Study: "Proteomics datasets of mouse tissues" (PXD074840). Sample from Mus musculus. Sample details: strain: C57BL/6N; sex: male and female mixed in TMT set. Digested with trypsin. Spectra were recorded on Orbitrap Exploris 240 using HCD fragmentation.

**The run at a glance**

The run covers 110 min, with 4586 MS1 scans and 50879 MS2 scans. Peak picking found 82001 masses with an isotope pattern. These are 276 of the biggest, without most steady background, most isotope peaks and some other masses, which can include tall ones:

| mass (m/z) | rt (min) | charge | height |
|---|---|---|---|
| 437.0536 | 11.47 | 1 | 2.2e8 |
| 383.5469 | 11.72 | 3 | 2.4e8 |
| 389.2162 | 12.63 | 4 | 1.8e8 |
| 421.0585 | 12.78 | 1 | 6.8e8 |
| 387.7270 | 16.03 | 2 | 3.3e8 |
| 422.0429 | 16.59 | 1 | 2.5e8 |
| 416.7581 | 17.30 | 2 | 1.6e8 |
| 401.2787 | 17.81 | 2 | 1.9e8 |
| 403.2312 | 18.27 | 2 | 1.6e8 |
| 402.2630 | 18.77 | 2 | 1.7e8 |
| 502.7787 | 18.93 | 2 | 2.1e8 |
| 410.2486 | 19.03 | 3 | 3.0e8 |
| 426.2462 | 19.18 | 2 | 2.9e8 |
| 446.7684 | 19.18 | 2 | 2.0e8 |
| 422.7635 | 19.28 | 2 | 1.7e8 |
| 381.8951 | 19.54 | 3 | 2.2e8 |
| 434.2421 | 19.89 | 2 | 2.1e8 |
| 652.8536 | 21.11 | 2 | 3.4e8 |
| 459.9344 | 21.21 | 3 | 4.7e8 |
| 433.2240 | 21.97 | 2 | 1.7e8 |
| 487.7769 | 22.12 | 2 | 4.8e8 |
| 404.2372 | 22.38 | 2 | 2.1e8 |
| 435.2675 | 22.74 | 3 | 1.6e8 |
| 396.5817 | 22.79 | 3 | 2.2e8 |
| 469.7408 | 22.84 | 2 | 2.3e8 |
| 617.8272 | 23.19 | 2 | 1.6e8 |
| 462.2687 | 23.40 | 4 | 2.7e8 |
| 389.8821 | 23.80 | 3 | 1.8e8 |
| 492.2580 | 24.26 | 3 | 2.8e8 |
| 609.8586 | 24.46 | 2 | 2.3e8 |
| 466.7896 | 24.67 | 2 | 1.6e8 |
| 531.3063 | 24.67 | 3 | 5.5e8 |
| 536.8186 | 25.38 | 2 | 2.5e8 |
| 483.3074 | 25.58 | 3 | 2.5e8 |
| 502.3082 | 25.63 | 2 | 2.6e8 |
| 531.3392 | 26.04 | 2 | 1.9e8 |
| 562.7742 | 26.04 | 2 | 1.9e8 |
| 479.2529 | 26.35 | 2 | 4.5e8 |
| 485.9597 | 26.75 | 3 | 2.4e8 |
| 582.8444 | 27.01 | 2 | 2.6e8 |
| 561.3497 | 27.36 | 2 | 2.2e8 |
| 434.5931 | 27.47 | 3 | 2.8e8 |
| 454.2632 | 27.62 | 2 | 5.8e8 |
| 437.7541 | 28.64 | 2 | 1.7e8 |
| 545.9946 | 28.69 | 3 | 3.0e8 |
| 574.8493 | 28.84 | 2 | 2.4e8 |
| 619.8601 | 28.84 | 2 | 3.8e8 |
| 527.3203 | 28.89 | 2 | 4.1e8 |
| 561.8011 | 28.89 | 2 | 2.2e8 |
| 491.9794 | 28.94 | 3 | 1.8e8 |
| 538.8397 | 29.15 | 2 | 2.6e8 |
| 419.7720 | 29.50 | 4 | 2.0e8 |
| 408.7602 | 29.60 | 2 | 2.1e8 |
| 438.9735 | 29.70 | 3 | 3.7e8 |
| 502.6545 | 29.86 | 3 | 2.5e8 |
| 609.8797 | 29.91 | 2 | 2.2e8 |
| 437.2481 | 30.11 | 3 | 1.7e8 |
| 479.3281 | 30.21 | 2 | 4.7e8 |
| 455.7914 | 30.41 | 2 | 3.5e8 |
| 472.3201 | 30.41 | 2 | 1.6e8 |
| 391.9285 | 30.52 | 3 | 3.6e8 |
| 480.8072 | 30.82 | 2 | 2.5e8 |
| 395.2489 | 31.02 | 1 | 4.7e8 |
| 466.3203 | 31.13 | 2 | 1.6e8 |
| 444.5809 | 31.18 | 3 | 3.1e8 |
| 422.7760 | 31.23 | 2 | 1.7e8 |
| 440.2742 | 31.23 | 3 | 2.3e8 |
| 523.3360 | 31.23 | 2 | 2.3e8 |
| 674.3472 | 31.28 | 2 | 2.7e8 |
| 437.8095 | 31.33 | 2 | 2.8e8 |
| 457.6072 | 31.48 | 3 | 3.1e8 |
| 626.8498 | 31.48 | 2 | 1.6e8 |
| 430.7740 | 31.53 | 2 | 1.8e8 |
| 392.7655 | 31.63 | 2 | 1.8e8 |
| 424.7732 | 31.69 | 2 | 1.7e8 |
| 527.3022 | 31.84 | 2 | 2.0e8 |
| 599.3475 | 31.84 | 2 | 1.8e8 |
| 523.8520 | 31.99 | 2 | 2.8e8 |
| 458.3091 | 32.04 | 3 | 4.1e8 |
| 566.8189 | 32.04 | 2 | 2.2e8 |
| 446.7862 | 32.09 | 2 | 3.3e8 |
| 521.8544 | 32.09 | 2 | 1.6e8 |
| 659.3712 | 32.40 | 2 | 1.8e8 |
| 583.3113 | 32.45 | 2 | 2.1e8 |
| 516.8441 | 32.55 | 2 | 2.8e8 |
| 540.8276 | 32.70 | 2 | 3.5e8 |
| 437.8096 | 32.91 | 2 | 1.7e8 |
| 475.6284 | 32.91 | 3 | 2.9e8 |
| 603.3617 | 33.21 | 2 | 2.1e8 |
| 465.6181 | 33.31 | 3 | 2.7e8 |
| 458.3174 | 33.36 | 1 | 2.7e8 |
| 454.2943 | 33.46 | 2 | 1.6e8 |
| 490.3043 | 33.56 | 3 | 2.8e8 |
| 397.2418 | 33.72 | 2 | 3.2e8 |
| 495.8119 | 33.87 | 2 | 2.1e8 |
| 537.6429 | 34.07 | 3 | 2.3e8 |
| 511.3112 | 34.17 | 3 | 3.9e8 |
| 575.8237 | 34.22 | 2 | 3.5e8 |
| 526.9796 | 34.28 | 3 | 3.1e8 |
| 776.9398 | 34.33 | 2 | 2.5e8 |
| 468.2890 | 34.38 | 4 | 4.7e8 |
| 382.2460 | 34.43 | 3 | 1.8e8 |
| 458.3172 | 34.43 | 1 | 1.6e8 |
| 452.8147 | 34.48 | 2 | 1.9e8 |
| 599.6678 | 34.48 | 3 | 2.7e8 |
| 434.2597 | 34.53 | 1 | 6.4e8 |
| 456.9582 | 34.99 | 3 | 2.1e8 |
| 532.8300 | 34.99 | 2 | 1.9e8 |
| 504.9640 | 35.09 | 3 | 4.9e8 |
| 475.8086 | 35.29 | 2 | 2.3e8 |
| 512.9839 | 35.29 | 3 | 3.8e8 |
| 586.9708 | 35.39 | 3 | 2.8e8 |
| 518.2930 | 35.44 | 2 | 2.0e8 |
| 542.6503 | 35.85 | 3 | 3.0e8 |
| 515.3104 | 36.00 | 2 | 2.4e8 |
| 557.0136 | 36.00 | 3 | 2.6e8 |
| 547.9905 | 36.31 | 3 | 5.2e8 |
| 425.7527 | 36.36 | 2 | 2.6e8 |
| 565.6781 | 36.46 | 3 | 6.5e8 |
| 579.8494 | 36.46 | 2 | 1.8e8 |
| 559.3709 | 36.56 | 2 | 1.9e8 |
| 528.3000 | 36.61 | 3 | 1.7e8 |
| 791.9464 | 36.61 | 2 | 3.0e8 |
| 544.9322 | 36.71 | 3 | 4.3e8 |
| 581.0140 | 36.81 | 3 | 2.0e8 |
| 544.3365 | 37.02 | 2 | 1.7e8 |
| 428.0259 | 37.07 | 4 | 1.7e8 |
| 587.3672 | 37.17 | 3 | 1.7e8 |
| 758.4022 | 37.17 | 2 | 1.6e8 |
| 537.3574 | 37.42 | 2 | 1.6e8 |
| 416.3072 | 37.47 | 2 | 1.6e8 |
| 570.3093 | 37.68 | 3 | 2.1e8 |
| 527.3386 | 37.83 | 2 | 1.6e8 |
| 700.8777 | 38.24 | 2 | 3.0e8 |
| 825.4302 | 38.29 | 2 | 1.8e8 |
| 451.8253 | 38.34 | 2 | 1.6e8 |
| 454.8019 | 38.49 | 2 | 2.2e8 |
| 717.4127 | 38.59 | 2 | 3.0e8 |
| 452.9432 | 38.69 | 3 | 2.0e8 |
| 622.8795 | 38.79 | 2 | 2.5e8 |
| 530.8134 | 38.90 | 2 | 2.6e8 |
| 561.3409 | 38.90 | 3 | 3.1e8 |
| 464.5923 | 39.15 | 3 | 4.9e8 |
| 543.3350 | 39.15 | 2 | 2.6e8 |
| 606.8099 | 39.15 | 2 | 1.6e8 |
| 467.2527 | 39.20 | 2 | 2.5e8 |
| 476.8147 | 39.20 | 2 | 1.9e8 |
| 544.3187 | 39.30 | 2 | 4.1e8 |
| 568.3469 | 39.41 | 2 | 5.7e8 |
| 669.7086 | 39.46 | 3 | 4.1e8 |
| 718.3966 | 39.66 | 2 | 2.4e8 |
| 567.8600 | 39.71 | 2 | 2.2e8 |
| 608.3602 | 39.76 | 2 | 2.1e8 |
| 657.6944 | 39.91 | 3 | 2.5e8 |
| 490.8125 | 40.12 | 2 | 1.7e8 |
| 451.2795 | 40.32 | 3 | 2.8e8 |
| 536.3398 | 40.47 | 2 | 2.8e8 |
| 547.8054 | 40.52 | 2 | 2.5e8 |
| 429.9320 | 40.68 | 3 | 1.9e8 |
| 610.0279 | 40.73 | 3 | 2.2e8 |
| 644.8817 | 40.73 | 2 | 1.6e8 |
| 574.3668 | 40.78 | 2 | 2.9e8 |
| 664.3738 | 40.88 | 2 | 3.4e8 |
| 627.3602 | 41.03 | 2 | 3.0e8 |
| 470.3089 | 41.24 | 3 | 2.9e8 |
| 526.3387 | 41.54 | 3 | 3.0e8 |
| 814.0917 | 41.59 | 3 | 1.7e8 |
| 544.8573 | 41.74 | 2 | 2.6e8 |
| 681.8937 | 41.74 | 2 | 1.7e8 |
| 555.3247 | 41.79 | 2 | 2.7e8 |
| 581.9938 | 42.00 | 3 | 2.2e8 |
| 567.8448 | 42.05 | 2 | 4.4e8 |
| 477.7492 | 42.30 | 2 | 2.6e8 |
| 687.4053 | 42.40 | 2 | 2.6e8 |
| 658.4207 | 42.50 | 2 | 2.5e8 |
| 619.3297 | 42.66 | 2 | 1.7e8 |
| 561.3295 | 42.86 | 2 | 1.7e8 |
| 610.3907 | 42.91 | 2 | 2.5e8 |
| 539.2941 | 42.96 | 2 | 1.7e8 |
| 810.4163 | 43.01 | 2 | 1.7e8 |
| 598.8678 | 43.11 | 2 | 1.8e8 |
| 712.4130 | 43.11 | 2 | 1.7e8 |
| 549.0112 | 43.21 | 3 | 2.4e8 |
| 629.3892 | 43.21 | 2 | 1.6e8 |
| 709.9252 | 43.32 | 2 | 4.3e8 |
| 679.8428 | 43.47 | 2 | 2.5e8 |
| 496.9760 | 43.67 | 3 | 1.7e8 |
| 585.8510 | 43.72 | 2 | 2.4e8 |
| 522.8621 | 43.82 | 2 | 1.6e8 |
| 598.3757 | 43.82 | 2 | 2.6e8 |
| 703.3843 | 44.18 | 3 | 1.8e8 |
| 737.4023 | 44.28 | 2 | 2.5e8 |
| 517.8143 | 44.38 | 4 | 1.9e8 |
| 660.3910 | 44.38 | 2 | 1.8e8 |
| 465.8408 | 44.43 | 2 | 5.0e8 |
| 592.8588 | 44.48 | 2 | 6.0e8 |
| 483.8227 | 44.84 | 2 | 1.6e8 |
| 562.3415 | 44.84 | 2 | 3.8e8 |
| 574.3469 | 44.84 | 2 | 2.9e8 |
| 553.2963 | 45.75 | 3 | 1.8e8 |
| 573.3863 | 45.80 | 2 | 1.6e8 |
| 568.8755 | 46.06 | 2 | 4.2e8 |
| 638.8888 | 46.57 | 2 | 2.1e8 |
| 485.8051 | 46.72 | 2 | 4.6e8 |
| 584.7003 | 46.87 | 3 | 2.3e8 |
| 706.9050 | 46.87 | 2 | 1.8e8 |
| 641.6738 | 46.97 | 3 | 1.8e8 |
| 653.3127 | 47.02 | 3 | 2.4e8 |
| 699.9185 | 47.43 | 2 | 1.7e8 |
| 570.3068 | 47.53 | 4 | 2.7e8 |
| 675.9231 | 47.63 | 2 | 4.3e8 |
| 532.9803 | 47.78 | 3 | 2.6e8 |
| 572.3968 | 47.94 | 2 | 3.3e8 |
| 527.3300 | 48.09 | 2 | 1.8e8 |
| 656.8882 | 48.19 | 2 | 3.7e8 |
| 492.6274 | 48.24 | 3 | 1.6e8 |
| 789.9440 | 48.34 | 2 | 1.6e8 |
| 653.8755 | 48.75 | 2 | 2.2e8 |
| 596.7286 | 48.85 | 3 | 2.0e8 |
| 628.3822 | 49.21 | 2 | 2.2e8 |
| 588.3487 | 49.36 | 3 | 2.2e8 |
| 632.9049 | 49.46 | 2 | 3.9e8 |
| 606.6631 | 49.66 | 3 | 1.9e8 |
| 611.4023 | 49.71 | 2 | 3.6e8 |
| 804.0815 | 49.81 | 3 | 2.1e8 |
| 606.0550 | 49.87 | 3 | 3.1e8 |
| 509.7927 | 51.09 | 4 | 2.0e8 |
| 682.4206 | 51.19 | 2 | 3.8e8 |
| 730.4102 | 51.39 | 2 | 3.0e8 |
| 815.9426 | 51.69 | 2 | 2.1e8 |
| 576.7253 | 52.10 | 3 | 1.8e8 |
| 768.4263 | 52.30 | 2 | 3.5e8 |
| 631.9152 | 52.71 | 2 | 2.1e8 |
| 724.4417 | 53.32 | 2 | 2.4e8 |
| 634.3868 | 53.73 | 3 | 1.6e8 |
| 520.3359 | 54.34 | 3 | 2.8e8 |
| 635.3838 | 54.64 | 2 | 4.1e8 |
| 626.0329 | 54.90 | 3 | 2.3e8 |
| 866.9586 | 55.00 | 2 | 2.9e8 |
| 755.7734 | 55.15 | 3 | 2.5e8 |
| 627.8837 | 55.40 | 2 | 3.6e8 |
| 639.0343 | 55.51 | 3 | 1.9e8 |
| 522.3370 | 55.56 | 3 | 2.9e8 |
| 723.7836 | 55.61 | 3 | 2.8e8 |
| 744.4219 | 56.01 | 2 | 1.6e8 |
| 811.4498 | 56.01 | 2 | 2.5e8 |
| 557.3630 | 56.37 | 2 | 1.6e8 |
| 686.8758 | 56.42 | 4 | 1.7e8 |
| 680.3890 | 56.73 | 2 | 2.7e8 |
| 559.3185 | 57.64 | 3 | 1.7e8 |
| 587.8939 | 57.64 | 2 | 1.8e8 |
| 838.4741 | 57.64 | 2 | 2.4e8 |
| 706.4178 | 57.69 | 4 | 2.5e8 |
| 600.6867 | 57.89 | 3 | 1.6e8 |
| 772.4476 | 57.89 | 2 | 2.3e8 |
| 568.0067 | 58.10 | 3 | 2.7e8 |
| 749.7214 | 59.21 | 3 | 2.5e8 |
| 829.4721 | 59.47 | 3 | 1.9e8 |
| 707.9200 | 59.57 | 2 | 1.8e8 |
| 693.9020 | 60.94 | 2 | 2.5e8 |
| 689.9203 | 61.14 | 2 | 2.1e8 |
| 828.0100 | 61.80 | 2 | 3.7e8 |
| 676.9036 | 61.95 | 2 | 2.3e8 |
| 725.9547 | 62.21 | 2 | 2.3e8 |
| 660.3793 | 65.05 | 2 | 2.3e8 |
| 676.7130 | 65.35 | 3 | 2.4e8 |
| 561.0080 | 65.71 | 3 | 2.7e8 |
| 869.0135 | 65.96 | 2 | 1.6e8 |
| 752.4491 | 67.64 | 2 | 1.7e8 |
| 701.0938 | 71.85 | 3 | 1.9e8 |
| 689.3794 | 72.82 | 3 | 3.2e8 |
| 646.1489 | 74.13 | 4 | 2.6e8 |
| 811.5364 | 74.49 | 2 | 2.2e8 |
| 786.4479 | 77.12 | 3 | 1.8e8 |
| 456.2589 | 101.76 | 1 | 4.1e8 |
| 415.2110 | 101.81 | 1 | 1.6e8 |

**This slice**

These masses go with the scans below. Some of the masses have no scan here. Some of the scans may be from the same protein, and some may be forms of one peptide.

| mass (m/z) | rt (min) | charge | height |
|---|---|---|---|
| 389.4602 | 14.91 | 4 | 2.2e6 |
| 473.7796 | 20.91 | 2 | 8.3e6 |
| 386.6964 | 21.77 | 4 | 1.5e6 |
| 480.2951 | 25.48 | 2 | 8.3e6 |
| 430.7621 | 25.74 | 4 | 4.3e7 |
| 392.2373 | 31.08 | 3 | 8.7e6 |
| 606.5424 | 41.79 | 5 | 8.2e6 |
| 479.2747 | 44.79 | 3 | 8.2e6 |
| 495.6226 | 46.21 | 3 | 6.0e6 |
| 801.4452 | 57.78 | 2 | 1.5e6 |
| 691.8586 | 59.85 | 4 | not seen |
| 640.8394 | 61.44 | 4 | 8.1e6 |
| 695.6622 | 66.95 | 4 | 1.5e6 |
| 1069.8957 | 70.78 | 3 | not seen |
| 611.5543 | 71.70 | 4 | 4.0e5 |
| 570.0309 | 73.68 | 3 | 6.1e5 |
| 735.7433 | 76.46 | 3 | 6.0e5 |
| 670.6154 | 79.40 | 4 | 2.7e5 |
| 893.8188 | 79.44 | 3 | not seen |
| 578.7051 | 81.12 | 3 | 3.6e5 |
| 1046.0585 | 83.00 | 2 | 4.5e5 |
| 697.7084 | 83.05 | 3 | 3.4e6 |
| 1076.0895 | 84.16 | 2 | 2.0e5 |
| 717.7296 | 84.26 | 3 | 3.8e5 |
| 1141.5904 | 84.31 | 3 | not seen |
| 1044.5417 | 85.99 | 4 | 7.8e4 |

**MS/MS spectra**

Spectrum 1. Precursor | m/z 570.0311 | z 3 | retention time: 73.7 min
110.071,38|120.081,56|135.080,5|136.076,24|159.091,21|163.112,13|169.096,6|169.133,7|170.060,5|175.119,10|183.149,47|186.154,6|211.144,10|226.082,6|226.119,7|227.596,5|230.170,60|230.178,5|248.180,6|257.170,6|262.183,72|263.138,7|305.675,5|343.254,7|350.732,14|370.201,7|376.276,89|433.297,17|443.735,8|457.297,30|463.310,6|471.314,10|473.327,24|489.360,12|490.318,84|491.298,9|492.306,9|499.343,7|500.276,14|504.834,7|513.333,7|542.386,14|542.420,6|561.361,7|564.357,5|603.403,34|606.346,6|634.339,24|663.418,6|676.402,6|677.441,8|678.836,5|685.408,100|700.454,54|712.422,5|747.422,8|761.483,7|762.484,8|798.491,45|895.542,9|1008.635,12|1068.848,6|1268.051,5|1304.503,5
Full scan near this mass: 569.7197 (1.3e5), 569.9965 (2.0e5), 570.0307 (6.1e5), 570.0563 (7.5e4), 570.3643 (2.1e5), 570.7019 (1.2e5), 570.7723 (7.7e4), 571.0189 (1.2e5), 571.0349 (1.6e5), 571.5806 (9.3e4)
Matched peaks: y1+ (376.276); y2+ (433.297); y3+ (490.318); y4+ (603.403); y5+ (700.454); y5++ (350.732); b1+ (343.254); b2+ (457.297); b4+ (685.408); b5+ (798.491); b6+ (895.542); b7+ (1008.635); a3+ (542.386); prec-NH3+++ (564.357); int. IP-CO (183.149); int. IP (211.144); tag ion (230.170)
Peptide: (tmt)-INIDIPLPLGGK(tmt)
Confidence: 0.99

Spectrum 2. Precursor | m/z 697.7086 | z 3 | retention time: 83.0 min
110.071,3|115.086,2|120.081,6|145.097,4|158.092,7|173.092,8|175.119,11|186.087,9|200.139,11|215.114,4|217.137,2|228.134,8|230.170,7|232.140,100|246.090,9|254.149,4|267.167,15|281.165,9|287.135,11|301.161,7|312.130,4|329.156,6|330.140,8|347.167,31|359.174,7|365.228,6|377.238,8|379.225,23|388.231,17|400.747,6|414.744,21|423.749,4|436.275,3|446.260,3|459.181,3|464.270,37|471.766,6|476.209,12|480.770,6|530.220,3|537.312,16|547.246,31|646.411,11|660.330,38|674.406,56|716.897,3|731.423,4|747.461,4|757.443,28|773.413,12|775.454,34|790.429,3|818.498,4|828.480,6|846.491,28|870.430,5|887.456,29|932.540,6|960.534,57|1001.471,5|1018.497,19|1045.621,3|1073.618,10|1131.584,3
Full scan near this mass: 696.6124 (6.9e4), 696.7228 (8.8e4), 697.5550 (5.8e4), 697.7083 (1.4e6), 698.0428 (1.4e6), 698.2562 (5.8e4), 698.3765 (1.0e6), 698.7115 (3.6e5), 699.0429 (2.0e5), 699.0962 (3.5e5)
Matched peaks: y1+ (175.119); y2+ (232.140); b1+ (377.238); b2+ (464.270); b4+ (674.406); b5+ (775.454); b6+ (846.491); b7+ (960.534); b8+ (1073.618); y1-NH3+ (158.092); y2-NH3+ (215.114); y3-NH3+ (329.156); b2-H2O+ (446.260); b5-H2O+ (757.443); b6-H2O+ (828.480); a2+ (436.275); a4+ (646.411); a5+ (747.461); a6+ (818.498); a7+ (932.540); a8+ (1045.621); int. TA-CO (145.097); int. TA (173.092); int. AN (186.087); int. NL-CO (200.139); int. NL (228.134); int. MN (246.090); int. TAN (287.135); int. NLM (359.174); immonium F (120.081); tag ion (230.170)
Peptide: (tmt)-FSPLTANLMNLLAENGR isolated at M+1
Confidence: 0.90

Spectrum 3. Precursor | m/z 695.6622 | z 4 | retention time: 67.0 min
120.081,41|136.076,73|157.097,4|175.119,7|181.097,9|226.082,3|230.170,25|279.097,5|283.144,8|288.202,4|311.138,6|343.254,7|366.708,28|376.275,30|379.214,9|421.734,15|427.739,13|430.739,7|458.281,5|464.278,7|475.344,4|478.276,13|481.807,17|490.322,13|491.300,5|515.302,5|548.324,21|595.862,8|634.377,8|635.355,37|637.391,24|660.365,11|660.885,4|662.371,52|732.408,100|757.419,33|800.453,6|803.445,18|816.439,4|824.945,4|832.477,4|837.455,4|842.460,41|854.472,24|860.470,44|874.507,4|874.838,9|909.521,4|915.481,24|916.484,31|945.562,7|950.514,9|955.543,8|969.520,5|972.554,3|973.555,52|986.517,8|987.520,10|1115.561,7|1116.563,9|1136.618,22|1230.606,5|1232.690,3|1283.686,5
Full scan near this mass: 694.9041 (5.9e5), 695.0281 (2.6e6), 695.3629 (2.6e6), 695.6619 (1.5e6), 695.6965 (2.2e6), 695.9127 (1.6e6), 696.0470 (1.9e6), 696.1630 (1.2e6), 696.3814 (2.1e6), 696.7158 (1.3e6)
Matched peaks: y1+ (376.275); y2+ (475.344); y12++ (909.521); b4++ (481.807); b6++ (595.862); b10++ (824.945); b11++ (860.470); b10-NH3++ (816.439); immonium F (120.081); tag ion (230.170)
Peptide: (tmt)-K(tmt)IFDIDEAEEAIK(tmt)DVK(tmt)
Confidence: 0.90
Apparently also in the isolation window: (tmt)-IFFYDAENPPGSEVLR, 3+, precursor 695.03. Ions: y1+ (175.119); y2+ (288.202); b2+ (490.322); b3+ (637.391); y6+ (660.365); y7+ (757.419); b4+ (800.453); y8+ (854.472); b5+ (915.481); b6+ (986.517); b7+ (1115.561)

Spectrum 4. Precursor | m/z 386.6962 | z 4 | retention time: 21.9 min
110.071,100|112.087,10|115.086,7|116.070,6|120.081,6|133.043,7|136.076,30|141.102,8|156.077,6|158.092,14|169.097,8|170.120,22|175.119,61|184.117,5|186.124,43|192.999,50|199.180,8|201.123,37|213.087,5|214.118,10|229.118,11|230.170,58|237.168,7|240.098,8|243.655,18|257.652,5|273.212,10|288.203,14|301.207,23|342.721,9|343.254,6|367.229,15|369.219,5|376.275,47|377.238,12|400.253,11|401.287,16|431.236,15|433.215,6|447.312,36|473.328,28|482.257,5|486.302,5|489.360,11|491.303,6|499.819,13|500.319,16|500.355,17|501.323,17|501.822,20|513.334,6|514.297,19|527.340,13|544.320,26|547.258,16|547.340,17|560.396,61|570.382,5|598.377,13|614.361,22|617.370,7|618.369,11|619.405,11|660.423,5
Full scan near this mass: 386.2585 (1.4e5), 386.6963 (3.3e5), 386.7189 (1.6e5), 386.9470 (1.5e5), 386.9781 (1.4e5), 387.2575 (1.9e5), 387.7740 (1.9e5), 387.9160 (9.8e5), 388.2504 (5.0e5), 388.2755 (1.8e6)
Matched peaks: -
Peptide: unidentified

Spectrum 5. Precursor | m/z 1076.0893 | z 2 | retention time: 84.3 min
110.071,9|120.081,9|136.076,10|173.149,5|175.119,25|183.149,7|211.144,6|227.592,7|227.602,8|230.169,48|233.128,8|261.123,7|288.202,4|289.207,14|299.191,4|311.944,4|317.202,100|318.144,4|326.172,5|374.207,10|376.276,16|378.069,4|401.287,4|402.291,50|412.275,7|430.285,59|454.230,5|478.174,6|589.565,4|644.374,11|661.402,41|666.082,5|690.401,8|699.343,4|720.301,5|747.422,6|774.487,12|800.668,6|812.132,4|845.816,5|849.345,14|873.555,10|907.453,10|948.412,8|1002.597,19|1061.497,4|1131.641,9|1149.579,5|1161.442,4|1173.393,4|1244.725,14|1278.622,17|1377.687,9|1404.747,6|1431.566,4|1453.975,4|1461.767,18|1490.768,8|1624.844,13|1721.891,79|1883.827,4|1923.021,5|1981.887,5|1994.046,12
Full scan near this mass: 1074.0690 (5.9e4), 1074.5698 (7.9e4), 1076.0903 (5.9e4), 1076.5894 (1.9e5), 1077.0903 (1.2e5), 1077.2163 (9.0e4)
Matched peaks: y1+ (175.119); y2+ (288.202); y3+ (401.287); y5+ (661.402); y6+ (774.487); y7+ (873.555); y8+ (1002.597); y9+ (1131.641); y10+ (1244.725); y11+ (1404.747); y12+ (1461.767); y13+ (1624.844); y14+ (1721.891); b1+ (317.202); b2+ (430.285); b4+ (690.401); b5+ (747.422); b6+ (907.453); b8+ (1149.579); b9+ (1278.622); b10+ (1377.687); b11+ (1490.768); y5-NH3+ (644.374); b2-H2O+ (412.275); a1+ (289.207); a2+ (402.291); int. IP-CO (183.149); int. IP (211.144); int. PY-CO (233.128); int. PY (261.123); int. PYG (318.144); int. IPY (374.207); int. PYGC(cam) (478.174); int. PYGC(cam)LE (720.301); immonium Y (136.076); tag ion (230.169)
Peptide: (tmt)-SIPYGC(cam)LEEVIPYLIR
Confidence: 0.99

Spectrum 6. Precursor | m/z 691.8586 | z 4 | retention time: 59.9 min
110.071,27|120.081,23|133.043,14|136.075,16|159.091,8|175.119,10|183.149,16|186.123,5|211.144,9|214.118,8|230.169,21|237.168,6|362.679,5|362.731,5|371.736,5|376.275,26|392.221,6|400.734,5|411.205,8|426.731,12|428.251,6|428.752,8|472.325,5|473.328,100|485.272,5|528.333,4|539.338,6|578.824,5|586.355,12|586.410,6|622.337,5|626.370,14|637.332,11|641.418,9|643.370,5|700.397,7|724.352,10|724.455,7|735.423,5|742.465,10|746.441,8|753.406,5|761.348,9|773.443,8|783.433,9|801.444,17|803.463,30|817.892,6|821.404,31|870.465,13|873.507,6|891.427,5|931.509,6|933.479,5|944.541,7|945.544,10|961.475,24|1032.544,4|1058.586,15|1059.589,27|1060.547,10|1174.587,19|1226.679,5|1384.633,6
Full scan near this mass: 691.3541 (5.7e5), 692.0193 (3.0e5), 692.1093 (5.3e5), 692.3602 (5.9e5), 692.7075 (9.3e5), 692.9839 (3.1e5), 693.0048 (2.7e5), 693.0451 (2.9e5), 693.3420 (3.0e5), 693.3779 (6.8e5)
Matched peaks: y1+ (376.275); y2+ (539.338); y3+ (626.370); y4+ (773.443); b5+ (753.406); b10+ (1384.633); b11++ (761.348); b12++ (817.892); b13++ (891.427); immonium H (110.071); immonium F (120.081); immonium C(cam) (133.043); immonium Y (136.075); tag ion (230.169)
Peptide: (tmt)-HVSEAVC(cam)DEQHLFLPFSYK(tmt)
Confidence: 0.99
Apparently also in the isolation window: (tmt)-WGLGGTC(cam)VNVGC(cam)IPK(tmt), 3+, precursor 692.71. Ions: y2+ (473.328); b3+ (586.355); y3+ (586.410); b5+ (700.397); y4+ (746.441); b6+ (801.444); y5+ (803.463); b7+ (961.475); b8+ (1060.547); b9+ (1174.587)

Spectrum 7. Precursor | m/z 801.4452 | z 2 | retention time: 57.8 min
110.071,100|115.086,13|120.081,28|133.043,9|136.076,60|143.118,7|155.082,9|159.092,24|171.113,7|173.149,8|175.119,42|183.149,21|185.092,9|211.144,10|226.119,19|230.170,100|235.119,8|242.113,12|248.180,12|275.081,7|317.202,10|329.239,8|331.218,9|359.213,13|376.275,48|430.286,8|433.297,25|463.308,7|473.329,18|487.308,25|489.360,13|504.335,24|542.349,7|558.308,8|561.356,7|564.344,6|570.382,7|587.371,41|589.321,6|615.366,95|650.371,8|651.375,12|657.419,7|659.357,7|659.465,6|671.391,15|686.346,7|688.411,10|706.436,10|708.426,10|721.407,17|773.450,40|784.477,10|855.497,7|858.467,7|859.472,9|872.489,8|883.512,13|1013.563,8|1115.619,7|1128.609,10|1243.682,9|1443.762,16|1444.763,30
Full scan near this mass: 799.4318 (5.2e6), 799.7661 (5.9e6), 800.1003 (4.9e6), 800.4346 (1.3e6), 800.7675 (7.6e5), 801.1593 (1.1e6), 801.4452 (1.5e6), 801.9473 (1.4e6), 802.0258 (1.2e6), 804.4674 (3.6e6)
Matched peaks: y1+ (175.119); y9+ (1115.619); y10+ (1243.682); b1+ (359.213); b3+ (558.308); b4+ (671.391); b5+ (784.477); b8+ (1128.609); a1+ (331.218); immonium W (159.092); tag ion (230.170)
Peptide: (tmt)-EQALLSQELWR
Confidence: 0.90

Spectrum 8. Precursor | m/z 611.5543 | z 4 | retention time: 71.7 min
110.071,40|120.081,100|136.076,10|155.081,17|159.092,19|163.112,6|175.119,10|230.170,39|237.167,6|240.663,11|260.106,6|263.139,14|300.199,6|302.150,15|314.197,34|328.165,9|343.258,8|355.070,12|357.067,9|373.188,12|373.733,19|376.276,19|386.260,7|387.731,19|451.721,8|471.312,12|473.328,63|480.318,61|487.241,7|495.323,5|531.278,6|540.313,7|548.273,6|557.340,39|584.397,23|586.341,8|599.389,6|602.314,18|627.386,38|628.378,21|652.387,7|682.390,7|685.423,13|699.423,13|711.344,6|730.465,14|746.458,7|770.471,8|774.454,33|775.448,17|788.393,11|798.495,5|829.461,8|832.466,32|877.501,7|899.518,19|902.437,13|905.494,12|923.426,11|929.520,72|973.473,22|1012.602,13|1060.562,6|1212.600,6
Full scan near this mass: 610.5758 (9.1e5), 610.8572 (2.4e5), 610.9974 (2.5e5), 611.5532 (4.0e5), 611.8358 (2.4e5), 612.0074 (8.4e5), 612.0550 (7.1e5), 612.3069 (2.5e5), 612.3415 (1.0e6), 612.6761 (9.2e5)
Matched peaks: -
Peptide: not identified

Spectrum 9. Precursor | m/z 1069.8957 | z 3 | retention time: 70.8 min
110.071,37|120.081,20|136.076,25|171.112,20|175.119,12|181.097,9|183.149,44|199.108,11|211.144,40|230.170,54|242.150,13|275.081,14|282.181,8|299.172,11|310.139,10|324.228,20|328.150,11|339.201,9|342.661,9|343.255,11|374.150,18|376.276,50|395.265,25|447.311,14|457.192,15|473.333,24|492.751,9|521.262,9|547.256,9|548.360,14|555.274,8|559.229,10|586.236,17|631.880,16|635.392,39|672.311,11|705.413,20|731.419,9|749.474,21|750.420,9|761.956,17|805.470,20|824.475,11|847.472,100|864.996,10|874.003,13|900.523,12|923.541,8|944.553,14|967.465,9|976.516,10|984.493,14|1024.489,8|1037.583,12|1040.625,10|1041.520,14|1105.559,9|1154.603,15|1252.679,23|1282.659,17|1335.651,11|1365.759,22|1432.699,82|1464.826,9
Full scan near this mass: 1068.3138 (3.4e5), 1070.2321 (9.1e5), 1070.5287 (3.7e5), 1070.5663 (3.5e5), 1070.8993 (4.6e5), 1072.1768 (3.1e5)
Matched peaks: y1+ (376.276); y2+ (447.311); y3+ (548.360); y4+ (635.392); y5+ (750.420); y6+ (847.472); y7+ (976.516); y8+ (1105.559); y10+ (1335.651); y11+ (1432.699); b2+ (275.081); b3+ (374.150); b5+ (559.229); b6+ (672.311); b9+ (984.493); b10+ (1041.520); b11+ (1154.603); b12+ (1282.659); b9-NH3+ (967.465); b10-NH3+ (1024.489); int. ALG (242.150); int. GQL (299.172); int. PTE-H2O (310.139); int. PLL (324.228); int. PTE (328.150); int. LQP (339.201); int. PLLA (395.265); int. PTEE (457.192); int. PTEEE (586.236); tag ion (230.170)
Peptide: NC(cam)VGQLQALGLQPLLAVPTEEEPDSTAK(tmt)
Confidence: 0.99

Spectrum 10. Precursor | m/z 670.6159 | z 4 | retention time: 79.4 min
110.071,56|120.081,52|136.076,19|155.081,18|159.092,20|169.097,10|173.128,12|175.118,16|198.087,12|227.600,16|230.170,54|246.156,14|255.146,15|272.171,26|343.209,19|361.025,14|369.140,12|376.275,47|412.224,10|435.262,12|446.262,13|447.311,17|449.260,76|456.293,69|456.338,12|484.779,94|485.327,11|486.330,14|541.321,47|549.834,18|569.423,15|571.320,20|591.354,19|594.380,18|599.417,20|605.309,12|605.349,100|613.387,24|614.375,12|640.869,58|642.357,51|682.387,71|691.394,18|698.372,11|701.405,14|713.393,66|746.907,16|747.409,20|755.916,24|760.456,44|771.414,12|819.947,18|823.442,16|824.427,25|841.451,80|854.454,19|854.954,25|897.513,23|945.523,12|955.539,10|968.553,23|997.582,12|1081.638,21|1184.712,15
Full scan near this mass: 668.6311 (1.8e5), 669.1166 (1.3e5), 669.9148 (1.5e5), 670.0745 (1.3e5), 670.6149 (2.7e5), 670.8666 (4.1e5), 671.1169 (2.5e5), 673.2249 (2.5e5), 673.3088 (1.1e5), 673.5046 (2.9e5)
Matched peaks: y1+ (175.118); y2+ (272.171); y3+ (343.209); y4+ (456.293); y5+ (571.320); y6+ (642.357); y7+ (713.393); y8+ (841.451); b4+ (613.387); b5+ (760.456); b6+ (897.513); b6++ (449.260); b7+ (968.553); b7++ (484.779); b8+ (1081.638); b8++ (541.321); b9++ (605.349); b10++ (640.869); b11++ (691.394); b12++ (755.916); b13++ (819.947); y2-NH3+ (255.146); y8-H2O+ (823.442); y8-NH3+ (824.427); y8-H2O++ (412.224); b11-H2O++ (682.387); b12-H2O++ (746.907); b14-H2O++ (854.454); b14-NH3++ (854.954); int. AP (169.097); immonium H (110.071); immonium F (120.081); tag ion (230.170); b12-H2O++ M+1 (747.409)
Peptide: (tmt)-LGNVFHAIQATEQSIQAADLAPR
Confidence: 0.99

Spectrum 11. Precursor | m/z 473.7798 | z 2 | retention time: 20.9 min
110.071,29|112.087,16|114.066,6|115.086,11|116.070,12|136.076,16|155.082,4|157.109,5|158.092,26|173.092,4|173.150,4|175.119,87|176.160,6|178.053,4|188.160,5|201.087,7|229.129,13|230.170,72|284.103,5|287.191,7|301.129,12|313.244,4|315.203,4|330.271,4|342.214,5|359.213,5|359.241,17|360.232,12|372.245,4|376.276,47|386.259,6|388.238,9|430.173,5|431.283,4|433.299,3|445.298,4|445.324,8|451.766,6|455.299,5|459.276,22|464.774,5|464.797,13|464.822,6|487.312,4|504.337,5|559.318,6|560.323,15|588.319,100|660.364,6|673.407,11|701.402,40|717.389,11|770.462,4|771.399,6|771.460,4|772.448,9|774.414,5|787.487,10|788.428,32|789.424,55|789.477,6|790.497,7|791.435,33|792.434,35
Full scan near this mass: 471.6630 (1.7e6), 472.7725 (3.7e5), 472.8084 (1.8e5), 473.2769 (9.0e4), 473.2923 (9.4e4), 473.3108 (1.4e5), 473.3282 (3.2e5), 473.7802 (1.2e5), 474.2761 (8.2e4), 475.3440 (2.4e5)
Matched peaks: y1+ (175.119); y3+ (359.241); y5+ (559.318); y6+ (660.364); b1+ (287.191); b2+ (388.238); b3+ (459.276); b4+ (588.319); b5+ (701.402); y1-H2O+ (157.109); y1-NH3+ (158.092); y2-NH3+ (229.129); y3-NH3+ (342.214); a3+ (431.283); a4+ (560.323); a5+ (673.407); prec-H2O++ (464.774); immonium R-NH3 (112.087); tag ion (230.170)
Peptide: (tmt)-GTAELAR
Confidence: 0.99

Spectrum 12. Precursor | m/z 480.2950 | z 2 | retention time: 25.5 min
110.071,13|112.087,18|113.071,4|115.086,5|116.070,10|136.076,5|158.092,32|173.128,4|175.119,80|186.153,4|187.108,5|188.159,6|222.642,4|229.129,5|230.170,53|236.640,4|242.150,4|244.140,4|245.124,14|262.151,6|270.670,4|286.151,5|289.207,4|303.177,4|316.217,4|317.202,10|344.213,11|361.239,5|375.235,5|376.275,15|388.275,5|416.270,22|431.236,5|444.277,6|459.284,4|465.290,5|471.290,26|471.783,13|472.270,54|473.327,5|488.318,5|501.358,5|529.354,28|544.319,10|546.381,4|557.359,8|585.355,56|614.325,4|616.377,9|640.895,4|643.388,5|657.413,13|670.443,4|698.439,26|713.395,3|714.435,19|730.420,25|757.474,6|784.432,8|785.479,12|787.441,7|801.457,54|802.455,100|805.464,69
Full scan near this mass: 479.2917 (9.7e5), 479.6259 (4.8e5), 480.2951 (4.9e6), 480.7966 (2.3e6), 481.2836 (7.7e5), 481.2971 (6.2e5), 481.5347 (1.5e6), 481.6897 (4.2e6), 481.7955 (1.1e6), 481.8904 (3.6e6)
Matched peaks: y1+ (175.119); y3+ (303.177); y4+ (431.236); y5+ (544.319); y6+ (643.388); b1+ (317.202); b2+ (416.270); b3+ (529.354); b4+ (657.413); b5+ (714.435); y1-NH3+ (158.092); y2-NH3+ (229.129); y3-NH3+ (286.151); a1+ (289.207); a2+ (388.275); a3+ (501.358); prec-H2O++ (471.290); prec-NH3++ (471.783); immonium R-NH3 (112.087); tag ion (230.170)
Peptide: (tmt)-SVLQGAR
Confidence: 0.99

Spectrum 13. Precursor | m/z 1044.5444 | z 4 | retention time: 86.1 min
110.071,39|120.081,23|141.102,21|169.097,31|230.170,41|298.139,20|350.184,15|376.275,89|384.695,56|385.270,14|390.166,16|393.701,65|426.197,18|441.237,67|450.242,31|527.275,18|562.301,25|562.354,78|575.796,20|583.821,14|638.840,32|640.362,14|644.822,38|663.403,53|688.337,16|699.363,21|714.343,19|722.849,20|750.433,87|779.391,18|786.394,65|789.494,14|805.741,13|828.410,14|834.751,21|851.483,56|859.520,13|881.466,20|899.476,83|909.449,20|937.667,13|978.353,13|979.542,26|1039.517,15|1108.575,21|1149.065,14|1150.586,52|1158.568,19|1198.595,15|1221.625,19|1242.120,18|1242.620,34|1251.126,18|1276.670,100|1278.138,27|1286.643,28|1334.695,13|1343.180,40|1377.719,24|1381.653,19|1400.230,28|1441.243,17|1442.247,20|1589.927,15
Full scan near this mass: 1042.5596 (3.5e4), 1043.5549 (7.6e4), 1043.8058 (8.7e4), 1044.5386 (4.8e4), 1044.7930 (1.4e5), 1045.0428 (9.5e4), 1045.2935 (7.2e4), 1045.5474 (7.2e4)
Matched peaks: y1+ (376.275); y2+ (562.354); y3+ (663.403); y4+ (750.433); y5+ (851.483); y6+ (979.542); y7+ (1108.575); y9+ (1276.670); y9++ (638.840); y10+ (1377.719); b4+ (562.301); b5+ (699.363); b5++ (350.184); b6+ (786.394); b6++ (393.701); b7+ (899.476); b7++ (450.242); b10++ (644.822); b11++ (688.337); b22++ (1251.126); b23++ (1286.643); b24++ (1343.180); b6-H2O++ (384.695); b7-H2O++ (441.237); b12-H2O++ (722.849); b13-H2O++ (779.391); b20-H2O++ (1149.065); b21-H2O++ (1198.595); b22-H2O++ (1242.120); b26-H2O++ (1441.243); int. PA-CO (141.102); int. PA (169.097); int. PAE (298.139); int. PYE (390.166); int. PAEQ (426.197); immonium H (110.071); tag ion (230.170); b22-H2O++ M+1 (1242.620)
Peptide: (tmt)-GSTSHSLPYESSISTALEHTVSALLTPAEQTSTWK(tmt)
Confidence: 0.99

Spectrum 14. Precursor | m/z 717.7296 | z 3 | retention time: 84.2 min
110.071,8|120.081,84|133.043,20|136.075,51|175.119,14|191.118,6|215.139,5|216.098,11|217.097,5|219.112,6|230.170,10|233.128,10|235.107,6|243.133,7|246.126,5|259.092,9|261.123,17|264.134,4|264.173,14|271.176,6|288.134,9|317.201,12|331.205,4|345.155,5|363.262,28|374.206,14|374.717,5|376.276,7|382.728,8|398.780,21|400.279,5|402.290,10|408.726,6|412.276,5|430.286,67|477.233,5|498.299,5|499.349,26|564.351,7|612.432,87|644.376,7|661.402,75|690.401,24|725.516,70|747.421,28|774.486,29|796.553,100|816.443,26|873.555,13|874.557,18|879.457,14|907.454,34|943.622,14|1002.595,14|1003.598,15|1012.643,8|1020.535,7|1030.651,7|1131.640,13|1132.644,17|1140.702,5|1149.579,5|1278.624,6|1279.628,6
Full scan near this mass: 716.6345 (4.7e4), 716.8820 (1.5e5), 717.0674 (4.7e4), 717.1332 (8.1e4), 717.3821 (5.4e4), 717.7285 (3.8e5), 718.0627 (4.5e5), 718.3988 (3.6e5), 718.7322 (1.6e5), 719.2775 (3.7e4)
The same neutral mass as scan 5, in a different charge state and at about the same time. Shared peaks include that scan's b8+, b9+, y1+, y5+, y6+, y7+, y8+ and y9+.
Matched peaks: y1+ (175.119); y4+ (564.351); y5+ (661.402); y5++ (331.205); y6+ (774.486); y7+ (873.555); y8+ (1002.595); y9+ (1131.640); b1+ (317.201); b2+ (430.286); b4+ (690.401); b5+ (747.421); b6+ (907.454); b7+ (1020.535); b8+ (1149.579); b9+ (1278.624); y2-NH3+ (271.176); y5-NH3+ (644.376); b2-H2O+ (412.276); a2+ (402.290); a6+ (879.457); int. IPY (374.206); immonium C(cam) (133.043); immonium Y (136.075); tag ion (230.170); y8+ M+1 (1003.598); y9+ M+1 (1132.644); b9+ M+1 (1279.628)
Peptide: (tmt)-SIPYGC(cam)LEEVIPYLIR
Confidence: 0.99

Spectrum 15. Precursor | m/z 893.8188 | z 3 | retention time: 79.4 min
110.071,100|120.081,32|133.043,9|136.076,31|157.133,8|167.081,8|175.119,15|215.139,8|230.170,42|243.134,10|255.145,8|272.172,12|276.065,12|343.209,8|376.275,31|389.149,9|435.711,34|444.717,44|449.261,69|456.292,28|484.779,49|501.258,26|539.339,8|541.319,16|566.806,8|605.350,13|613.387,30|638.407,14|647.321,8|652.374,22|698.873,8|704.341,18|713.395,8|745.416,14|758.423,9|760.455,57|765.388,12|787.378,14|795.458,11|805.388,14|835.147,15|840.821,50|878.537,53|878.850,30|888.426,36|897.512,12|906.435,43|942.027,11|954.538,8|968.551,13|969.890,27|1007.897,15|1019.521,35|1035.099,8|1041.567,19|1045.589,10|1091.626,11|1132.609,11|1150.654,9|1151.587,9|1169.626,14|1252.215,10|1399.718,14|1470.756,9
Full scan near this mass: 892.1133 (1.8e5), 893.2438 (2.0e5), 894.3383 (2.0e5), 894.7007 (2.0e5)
The same neutral mass as scan 10, in a different charge state and at about the same time. The peaks in common include scan 10's b7++, b8++, b9++, y1+, y2+, y3+, y4+ and y7+.
Matched peaks: y1+ (175.119); y2+ (272.172); y3+ (343.209); y4+ (456.292); y7+ (713.395); y9+ (954.538); y10+ (1041.567); y11+ (1169.626); y13+ (1399.718); y14+ (1470.756); b4+ (613.387); b5+ (760.455); b6+ (897.512); b6++ (449.261); b7+ (968.551); b7++ (484.779); b8++ (541.319); b9++ (605.350); y2-NH3+ (255.145); immonium H (110.071); immonium F (120.081); tag ion (230.170)
Peptide: (tmt)-LGNVFHAIQATEQSIQAADLAPR
Confidence: 0.99

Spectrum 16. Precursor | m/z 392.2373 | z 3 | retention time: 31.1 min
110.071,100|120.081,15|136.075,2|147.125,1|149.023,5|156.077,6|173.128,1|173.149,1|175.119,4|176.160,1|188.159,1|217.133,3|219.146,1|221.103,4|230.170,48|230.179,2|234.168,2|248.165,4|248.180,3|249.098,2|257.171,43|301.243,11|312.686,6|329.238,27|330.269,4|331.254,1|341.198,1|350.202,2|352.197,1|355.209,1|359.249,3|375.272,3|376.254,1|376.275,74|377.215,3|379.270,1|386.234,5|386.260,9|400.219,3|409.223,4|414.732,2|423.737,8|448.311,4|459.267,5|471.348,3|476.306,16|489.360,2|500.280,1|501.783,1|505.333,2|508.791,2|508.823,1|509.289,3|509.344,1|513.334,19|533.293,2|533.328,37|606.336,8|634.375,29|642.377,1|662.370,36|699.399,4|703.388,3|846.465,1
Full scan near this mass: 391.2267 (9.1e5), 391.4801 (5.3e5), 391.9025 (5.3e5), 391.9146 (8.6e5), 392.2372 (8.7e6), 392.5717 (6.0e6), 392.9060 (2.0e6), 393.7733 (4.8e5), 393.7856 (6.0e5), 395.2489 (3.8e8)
Matched peaks: -
Peptide: not identified

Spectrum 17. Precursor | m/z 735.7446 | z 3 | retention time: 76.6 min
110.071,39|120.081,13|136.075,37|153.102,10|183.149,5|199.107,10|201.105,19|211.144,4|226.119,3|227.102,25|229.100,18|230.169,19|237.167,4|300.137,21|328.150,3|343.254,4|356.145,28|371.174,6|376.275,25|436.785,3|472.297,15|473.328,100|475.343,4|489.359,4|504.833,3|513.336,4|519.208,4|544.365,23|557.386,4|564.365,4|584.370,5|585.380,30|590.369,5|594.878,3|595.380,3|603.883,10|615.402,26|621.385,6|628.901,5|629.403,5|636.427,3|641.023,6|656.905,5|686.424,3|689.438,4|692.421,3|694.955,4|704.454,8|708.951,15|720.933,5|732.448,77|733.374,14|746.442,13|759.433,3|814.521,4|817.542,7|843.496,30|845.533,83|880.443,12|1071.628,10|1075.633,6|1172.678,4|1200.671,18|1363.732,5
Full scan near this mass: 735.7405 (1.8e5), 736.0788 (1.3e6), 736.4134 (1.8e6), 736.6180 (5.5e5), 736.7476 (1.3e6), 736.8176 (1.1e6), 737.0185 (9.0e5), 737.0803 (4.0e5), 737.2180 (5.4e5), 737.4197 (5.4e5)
Matched peaks: y1+ (376.275); y2+ (489.359); y3+ (636.427); y7+ (1075.633); b5+ (733.374); b6+ (880.443); immonium H (110.071); immonium F (120.081); tag ion (230.169)
Peptide: (tmt)-MGLSDFHIPDNLFLK(tmt)
Confidence: 0.90

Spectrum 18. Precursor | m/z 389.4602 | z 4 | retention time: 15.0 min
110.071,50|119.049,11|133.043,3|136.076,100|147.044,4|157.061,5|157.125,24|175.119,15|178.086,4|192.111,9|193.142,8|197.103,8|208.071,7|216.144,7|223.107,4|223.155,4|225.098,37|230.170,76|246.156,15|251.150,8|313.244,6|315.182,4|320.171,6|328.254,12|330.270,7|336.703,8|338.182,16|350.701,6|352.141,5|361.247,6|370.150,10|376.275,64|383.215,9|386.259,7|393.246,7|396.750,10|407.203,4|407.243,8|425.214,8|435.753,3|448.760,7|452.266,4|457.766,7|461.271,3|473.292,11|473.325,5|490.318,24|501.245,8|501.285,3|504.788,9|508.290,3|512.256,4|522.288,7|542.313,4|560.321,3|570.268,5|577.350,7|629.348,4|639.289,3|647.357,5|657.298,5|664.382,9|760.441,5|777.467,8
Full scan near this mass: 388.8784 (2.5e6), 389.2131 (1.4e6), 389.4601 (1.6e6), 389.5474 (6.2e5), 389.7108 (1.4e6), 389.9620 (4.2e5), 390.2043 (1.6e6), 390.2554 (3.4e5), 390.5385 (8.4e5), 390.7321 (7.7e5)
Matched peaks: y1+ (175.119); y2+ (246.156); y3+ (383.215); y3++ (192.111); y4+ (512.256); b2++ (251.150); b3++ (315.182); b4++ (350.701); b5++ (407.243); b6++ (457.766); b7++ (522.288); b6-H2O++ (448.760); immonium H (110.071); tag ion (230.170)
Peptide: (tmt)-RDQALTEEHAR
Confidence: 0.99

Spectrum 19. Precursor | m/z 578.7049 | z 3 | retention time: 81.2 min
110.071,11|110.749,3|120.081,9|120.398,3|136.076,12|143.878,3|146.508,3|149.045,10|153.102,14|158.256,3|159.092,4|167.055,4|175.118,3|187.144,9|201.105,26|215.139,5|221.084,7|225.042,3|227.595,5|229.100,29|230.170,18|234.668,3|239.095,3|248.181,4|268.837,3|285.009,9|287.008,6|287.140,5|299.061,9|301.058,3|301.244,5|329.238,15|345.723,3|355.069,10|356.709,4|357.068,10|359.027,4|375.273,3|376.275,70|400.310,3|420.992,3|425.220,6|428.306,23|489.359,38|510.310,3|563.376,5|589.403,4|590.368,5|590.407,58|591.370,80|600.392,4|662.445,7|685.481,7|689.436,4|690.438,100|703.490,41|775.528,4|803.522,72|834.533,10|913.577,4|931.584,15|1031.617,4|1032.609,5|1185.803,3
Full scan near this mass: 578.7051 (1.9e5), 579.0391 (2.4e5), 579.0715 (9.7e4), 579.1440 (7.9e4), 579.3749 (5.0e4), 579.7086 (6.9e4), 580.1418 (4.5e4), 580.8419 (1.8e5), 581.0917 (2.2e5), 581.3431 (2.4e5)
Matched peaks: y1+ (376.275); y2+ (489.359); y3+ (590.407); y4+ (703.490); y5+ (834.533); y6+ (931.584); b1+ (329.238); b2+ (428.306); b3+ (591.370); b4+ (690.438); b5+ (803.522); b7+ (1031.617); y4-H2O+ (685.481); y6-H2O+ (913.577); a1+ (301.244); a2+ (400.310); a3+ (563.376); a4+ (662.445); a5+ (775.528); int. LT-CO (187.144); int. PM-CO (201.105); int. LT (215.139); int. PM (229.100); immonium Y (136.076); tag ion (230.170)
Peptide: (tmt)-VVYVLPMLTIK(tmt)
Confidence: 0.99

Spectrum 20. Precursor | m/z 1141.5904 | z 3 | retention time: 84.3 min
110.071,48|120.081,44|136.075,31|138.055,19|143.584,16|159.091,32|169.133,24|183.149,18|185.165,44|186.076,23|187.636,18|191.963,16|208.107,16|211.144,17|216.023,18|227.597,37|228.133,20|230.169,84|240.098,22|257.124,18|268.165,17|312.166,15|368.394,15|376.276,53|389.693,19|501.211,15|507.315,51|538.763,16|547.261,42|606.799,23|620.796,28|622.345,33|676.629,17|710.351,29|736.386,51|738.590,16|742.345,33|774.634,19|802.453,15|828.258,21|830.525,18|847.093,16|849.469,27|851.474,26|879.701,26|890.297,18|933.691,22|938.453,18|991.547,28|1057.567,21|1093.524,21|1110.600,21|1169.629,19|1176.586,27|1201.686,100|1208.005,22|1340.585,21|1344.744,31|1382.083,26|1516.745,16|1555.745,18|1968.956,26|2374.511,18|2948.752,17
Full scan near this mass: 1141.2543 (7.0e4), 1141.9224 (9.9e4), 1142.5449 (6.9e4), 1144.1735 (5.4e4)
Matched peaks: -
Peptide: no reliable match

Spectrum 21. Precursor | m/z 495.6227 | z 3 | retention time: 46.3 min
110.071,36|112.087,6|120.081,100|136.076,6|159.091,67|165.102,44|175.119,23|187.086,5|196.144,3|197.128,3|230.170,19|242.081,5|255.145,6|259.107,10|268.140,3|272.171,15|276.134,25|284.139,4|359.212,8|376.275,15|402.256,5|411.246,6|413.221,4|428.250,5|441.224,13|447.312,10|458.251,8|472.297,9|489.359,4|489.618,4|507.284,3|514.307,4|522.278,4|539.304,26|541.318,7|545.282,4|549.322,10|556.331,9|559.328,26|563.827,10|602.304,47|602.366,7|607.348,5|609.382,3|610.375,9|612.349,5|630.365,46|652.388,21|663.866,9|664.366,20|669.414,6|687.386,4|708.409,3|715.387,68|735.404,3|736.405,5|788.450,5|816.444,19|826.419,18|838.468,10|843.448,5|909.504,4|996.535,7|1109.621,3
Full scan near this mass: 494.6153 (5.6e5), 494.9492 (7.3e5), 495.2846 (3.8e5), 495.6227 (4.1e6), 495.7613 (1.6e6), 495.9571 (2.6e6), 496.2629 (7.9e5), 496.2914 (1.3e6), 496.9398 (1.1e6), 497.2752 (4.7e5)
Matched peaks: y1+ (175.119); y2+ (272.171); y4+ (556.331); y5+ (669.414); y6++ (428.250); y8++ (507.284); y9++ (563.827); b1+ (359.212); b2+ (472.297); b3+ (559.328); b4+ (630.365); b5+ (816.444); b8++ (607.348); y2-NH3+ (255.145); y3-NH3+ (411.246); y4-NH3+ (539.304); y5-NH3+ (652.388); y6-NH3+ (838.468); y7-NH3+ (909.504); y8-NH3+ (996.535); y9-NH3+ (1109.621); b3-H2O+ (541.318); b4-H2O+ (612.349); a4+ (602.366); a5+ (788.450); prec-H2O+++ (489.618); immonium R-NH3 (112.087); immonium W (159.091); tag ion (230.170)
Peptide: (tmt)-ELSAWIQRPR
Confidence: 0.99

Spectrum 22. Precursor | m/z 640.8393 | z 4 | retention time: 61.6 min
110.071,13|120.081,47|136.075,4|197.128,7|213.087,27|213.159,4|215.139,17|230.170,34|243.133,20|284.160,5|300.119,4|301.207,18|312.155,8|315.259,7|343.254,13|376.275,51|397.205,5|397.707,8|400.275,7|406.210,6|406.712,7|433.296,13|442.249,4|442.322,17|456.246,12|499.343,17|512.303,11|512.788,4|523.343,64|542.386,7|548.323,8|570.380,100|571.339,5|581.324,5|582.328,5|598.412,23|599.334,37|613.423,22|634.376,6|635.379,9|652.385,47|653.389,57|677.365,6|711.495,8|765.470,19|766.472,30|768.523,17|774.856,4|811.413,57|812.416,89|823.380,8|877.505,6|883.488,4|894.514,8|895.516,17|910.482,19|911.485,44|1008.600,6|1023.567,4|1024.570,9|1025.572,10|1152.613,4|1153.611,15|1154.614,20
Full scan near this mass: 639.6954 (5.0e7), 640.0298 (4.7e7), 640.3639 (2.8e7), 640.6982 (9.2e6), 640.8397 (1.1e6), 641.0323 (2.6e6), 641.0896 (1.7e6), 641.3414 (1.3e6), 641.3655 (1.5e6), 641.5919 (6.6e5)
Matched peaks: y1+ (376.275); b1+ (343.254); b2+ (400.275); a1+ (315.259); immonium Y (136.075); tag ion (230.170)
Peptide: (tmt)-LGYSSSSLSGM(ox)DGWRQRAK(tmt)
Confidence: 0.50
Lower-ranked matches: (tmt)-GLVVLGFPC(cam)NQFGHQENGK(tmt) isolated at M+1 (0.10); none of these (0.40)
The fragments do not clearly separate these candidates.
Apparently also in the isolation window: (tmt)-APNSPDVLEIEFK(tmt), 3+, precursor 639.69. Ions: b3+ (512.303); y2+ (523.343); b4+ (599.334); y3+ (652.385); y4+ (765.470); b6+ (811.413); y5+ (894.514); b7+ (910.482); b8+ (1023.567); b9+ (1152.613)

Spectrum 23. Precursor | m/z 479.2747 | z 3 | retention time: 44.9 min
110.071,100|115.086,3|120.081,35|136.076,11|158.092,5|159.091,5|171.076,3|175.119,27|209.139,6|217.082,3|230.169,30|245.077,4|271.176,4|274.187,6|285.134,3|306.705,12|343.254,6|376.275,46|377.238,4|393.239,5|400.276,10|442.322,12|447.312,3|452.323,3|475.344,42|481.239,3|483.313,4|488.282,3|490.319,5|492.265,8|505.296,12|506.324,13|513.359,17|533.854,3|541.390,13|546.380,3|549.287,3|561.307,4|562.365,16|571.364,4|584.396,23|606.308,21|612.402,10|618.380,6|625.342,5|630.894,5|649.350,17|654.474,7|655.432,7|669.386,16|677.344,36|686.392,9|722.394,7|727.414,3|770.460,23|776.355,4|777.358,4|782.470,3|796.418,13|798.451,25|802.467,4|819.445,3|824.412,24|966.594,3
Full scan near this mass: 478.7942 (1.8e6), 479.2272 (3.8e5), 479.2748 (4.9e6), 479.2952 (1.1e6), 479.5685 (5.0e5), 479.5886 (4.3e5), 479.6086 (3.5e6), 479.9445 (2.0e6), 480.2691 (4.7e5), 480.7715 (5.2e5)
Matched peaks: y1+ (376.275); y2+ (475.344); y3+ (612.402); y3++ (306.705); b1+ (377.238); b2+ (492.265); b3+ (549.287); b4+ (606.308); b5+ (677.344); b6+ (824.412); b7++ (481.239); a5+ (649.350); a6+ (796.418); int. FH (285.134); immonium H (110.071); immonium F (120.081); tag ion (230.169)
Peptide: (tmt)-FDGGAFHVK(tmt)
Confidence: 0.99

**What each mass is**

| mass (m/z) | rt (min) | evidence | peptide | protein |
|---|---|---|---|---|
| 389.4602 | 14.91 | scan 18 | (tmt)-RDQALTEEHAR | Actn1 |
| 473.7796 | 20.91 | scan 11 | (tmt)-GTAELAR | Prodh2 (or a close relative) |
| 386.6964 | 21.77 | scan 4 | no label | - |
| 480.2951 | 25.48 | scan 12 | (tmt)-SVLQGAR | Prodh2 |
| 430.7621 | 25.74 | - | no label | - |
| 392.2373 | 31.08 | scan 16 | no label | - |
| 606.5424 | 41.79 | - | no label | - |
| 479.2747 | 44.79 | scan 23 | (tmt)-FDGGAFHVK(tmt) | Prodh2 |
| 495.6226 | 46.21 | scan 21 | (tmt)-ELSAWIQRPR | Prodh2 |
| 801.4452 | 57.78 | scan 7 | (tmt)-EQALLSQELWR | Prodh2 |
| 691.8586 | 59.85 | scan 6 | (tmt)-HVSEAVC(cam)DEQHLFLPFSYK(tmt) | Apob |
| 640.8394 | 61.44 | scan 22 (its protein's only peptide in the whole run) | (tmt)-LGYSSSSLSGM(ox)DGWRQRAK(tmt) (only a guess) | Lrp8os2, if the peptide is right (rests on one peptide) |
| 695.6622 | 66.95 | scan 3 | (tmt)-K(tmt)IFDIDEAEEAIK(tmt)DVK(tmt) | Eif2s2 |
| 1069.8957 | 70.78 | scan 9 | NC(cam)VGQLQALGLQPLLAVPTEEEPDSTAK(tmt) | Prodh2 |
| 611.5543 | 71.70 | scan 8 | no label | - |
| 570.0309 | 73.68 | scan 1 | (tmt)-INIDIPLPLGGK(tmt) | Apob |
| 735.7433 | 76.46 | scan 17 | (tmt)-MGLSDFHIPDNLFLK(tmt) | Apob |
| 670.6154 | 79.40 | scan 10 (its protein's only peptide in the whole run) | (tmt)-LGNVFHAIQATEQSIQAADLAPR | Pex11a (rests on one peptide) |
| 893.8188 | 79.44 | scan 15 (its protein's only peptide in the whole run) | (tmt)-LGNVFHAIQATEQSIQAADLAPR | Pex11a (rests on one peptide) |
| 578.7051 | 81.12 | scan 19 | (tmt)-VVYVLPMLTIK(tmt) | Lars1 |
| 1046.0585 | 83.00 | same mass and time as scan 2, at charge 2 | (tmt)-FSPLTANLMNLLAENGR isolated at M+1 | Atp5po |
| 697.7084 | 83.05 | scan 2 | (tmt)-FSPLTANLMNLLAENGR isolated at M+1 | Atp5po |
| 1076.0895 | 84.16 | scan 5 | (tmt)-SIPYGC(cam)LEEVIPYLIR | Prodh2 |
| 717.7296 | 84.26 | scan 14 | (tmt)-SIPYGC(cam)LEEVIPYLIR | Prodh2 |
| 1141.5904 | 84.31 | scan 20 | no label | - |
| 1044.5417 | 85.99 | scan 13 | (tmt)-GSTSHSLPYESSISTALEHTVSALLTPAEQTSTWK(tmt) | Apob |

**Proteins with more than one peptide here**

- Scans 1, 6, 13 and 17: 4 peptides of Apolipoprotein B-100 (Apob, E9Q414). These scans cover residues 255-273, 1266-1280, 1294-1305 and 1949-1983 of its 4505 residues.
- Scans 5, 7, 9, 11, 12, 14, 21 and 23: 7 peptides of Hydroxyproline dehydrogenase (Prodh2, Q8VCZ9). These scans cover residues 24-39, 95-122, 172-181, 409-424, 431-437 and 439-449 of its 456 residues. 1 of the peptides could also come from a close relative.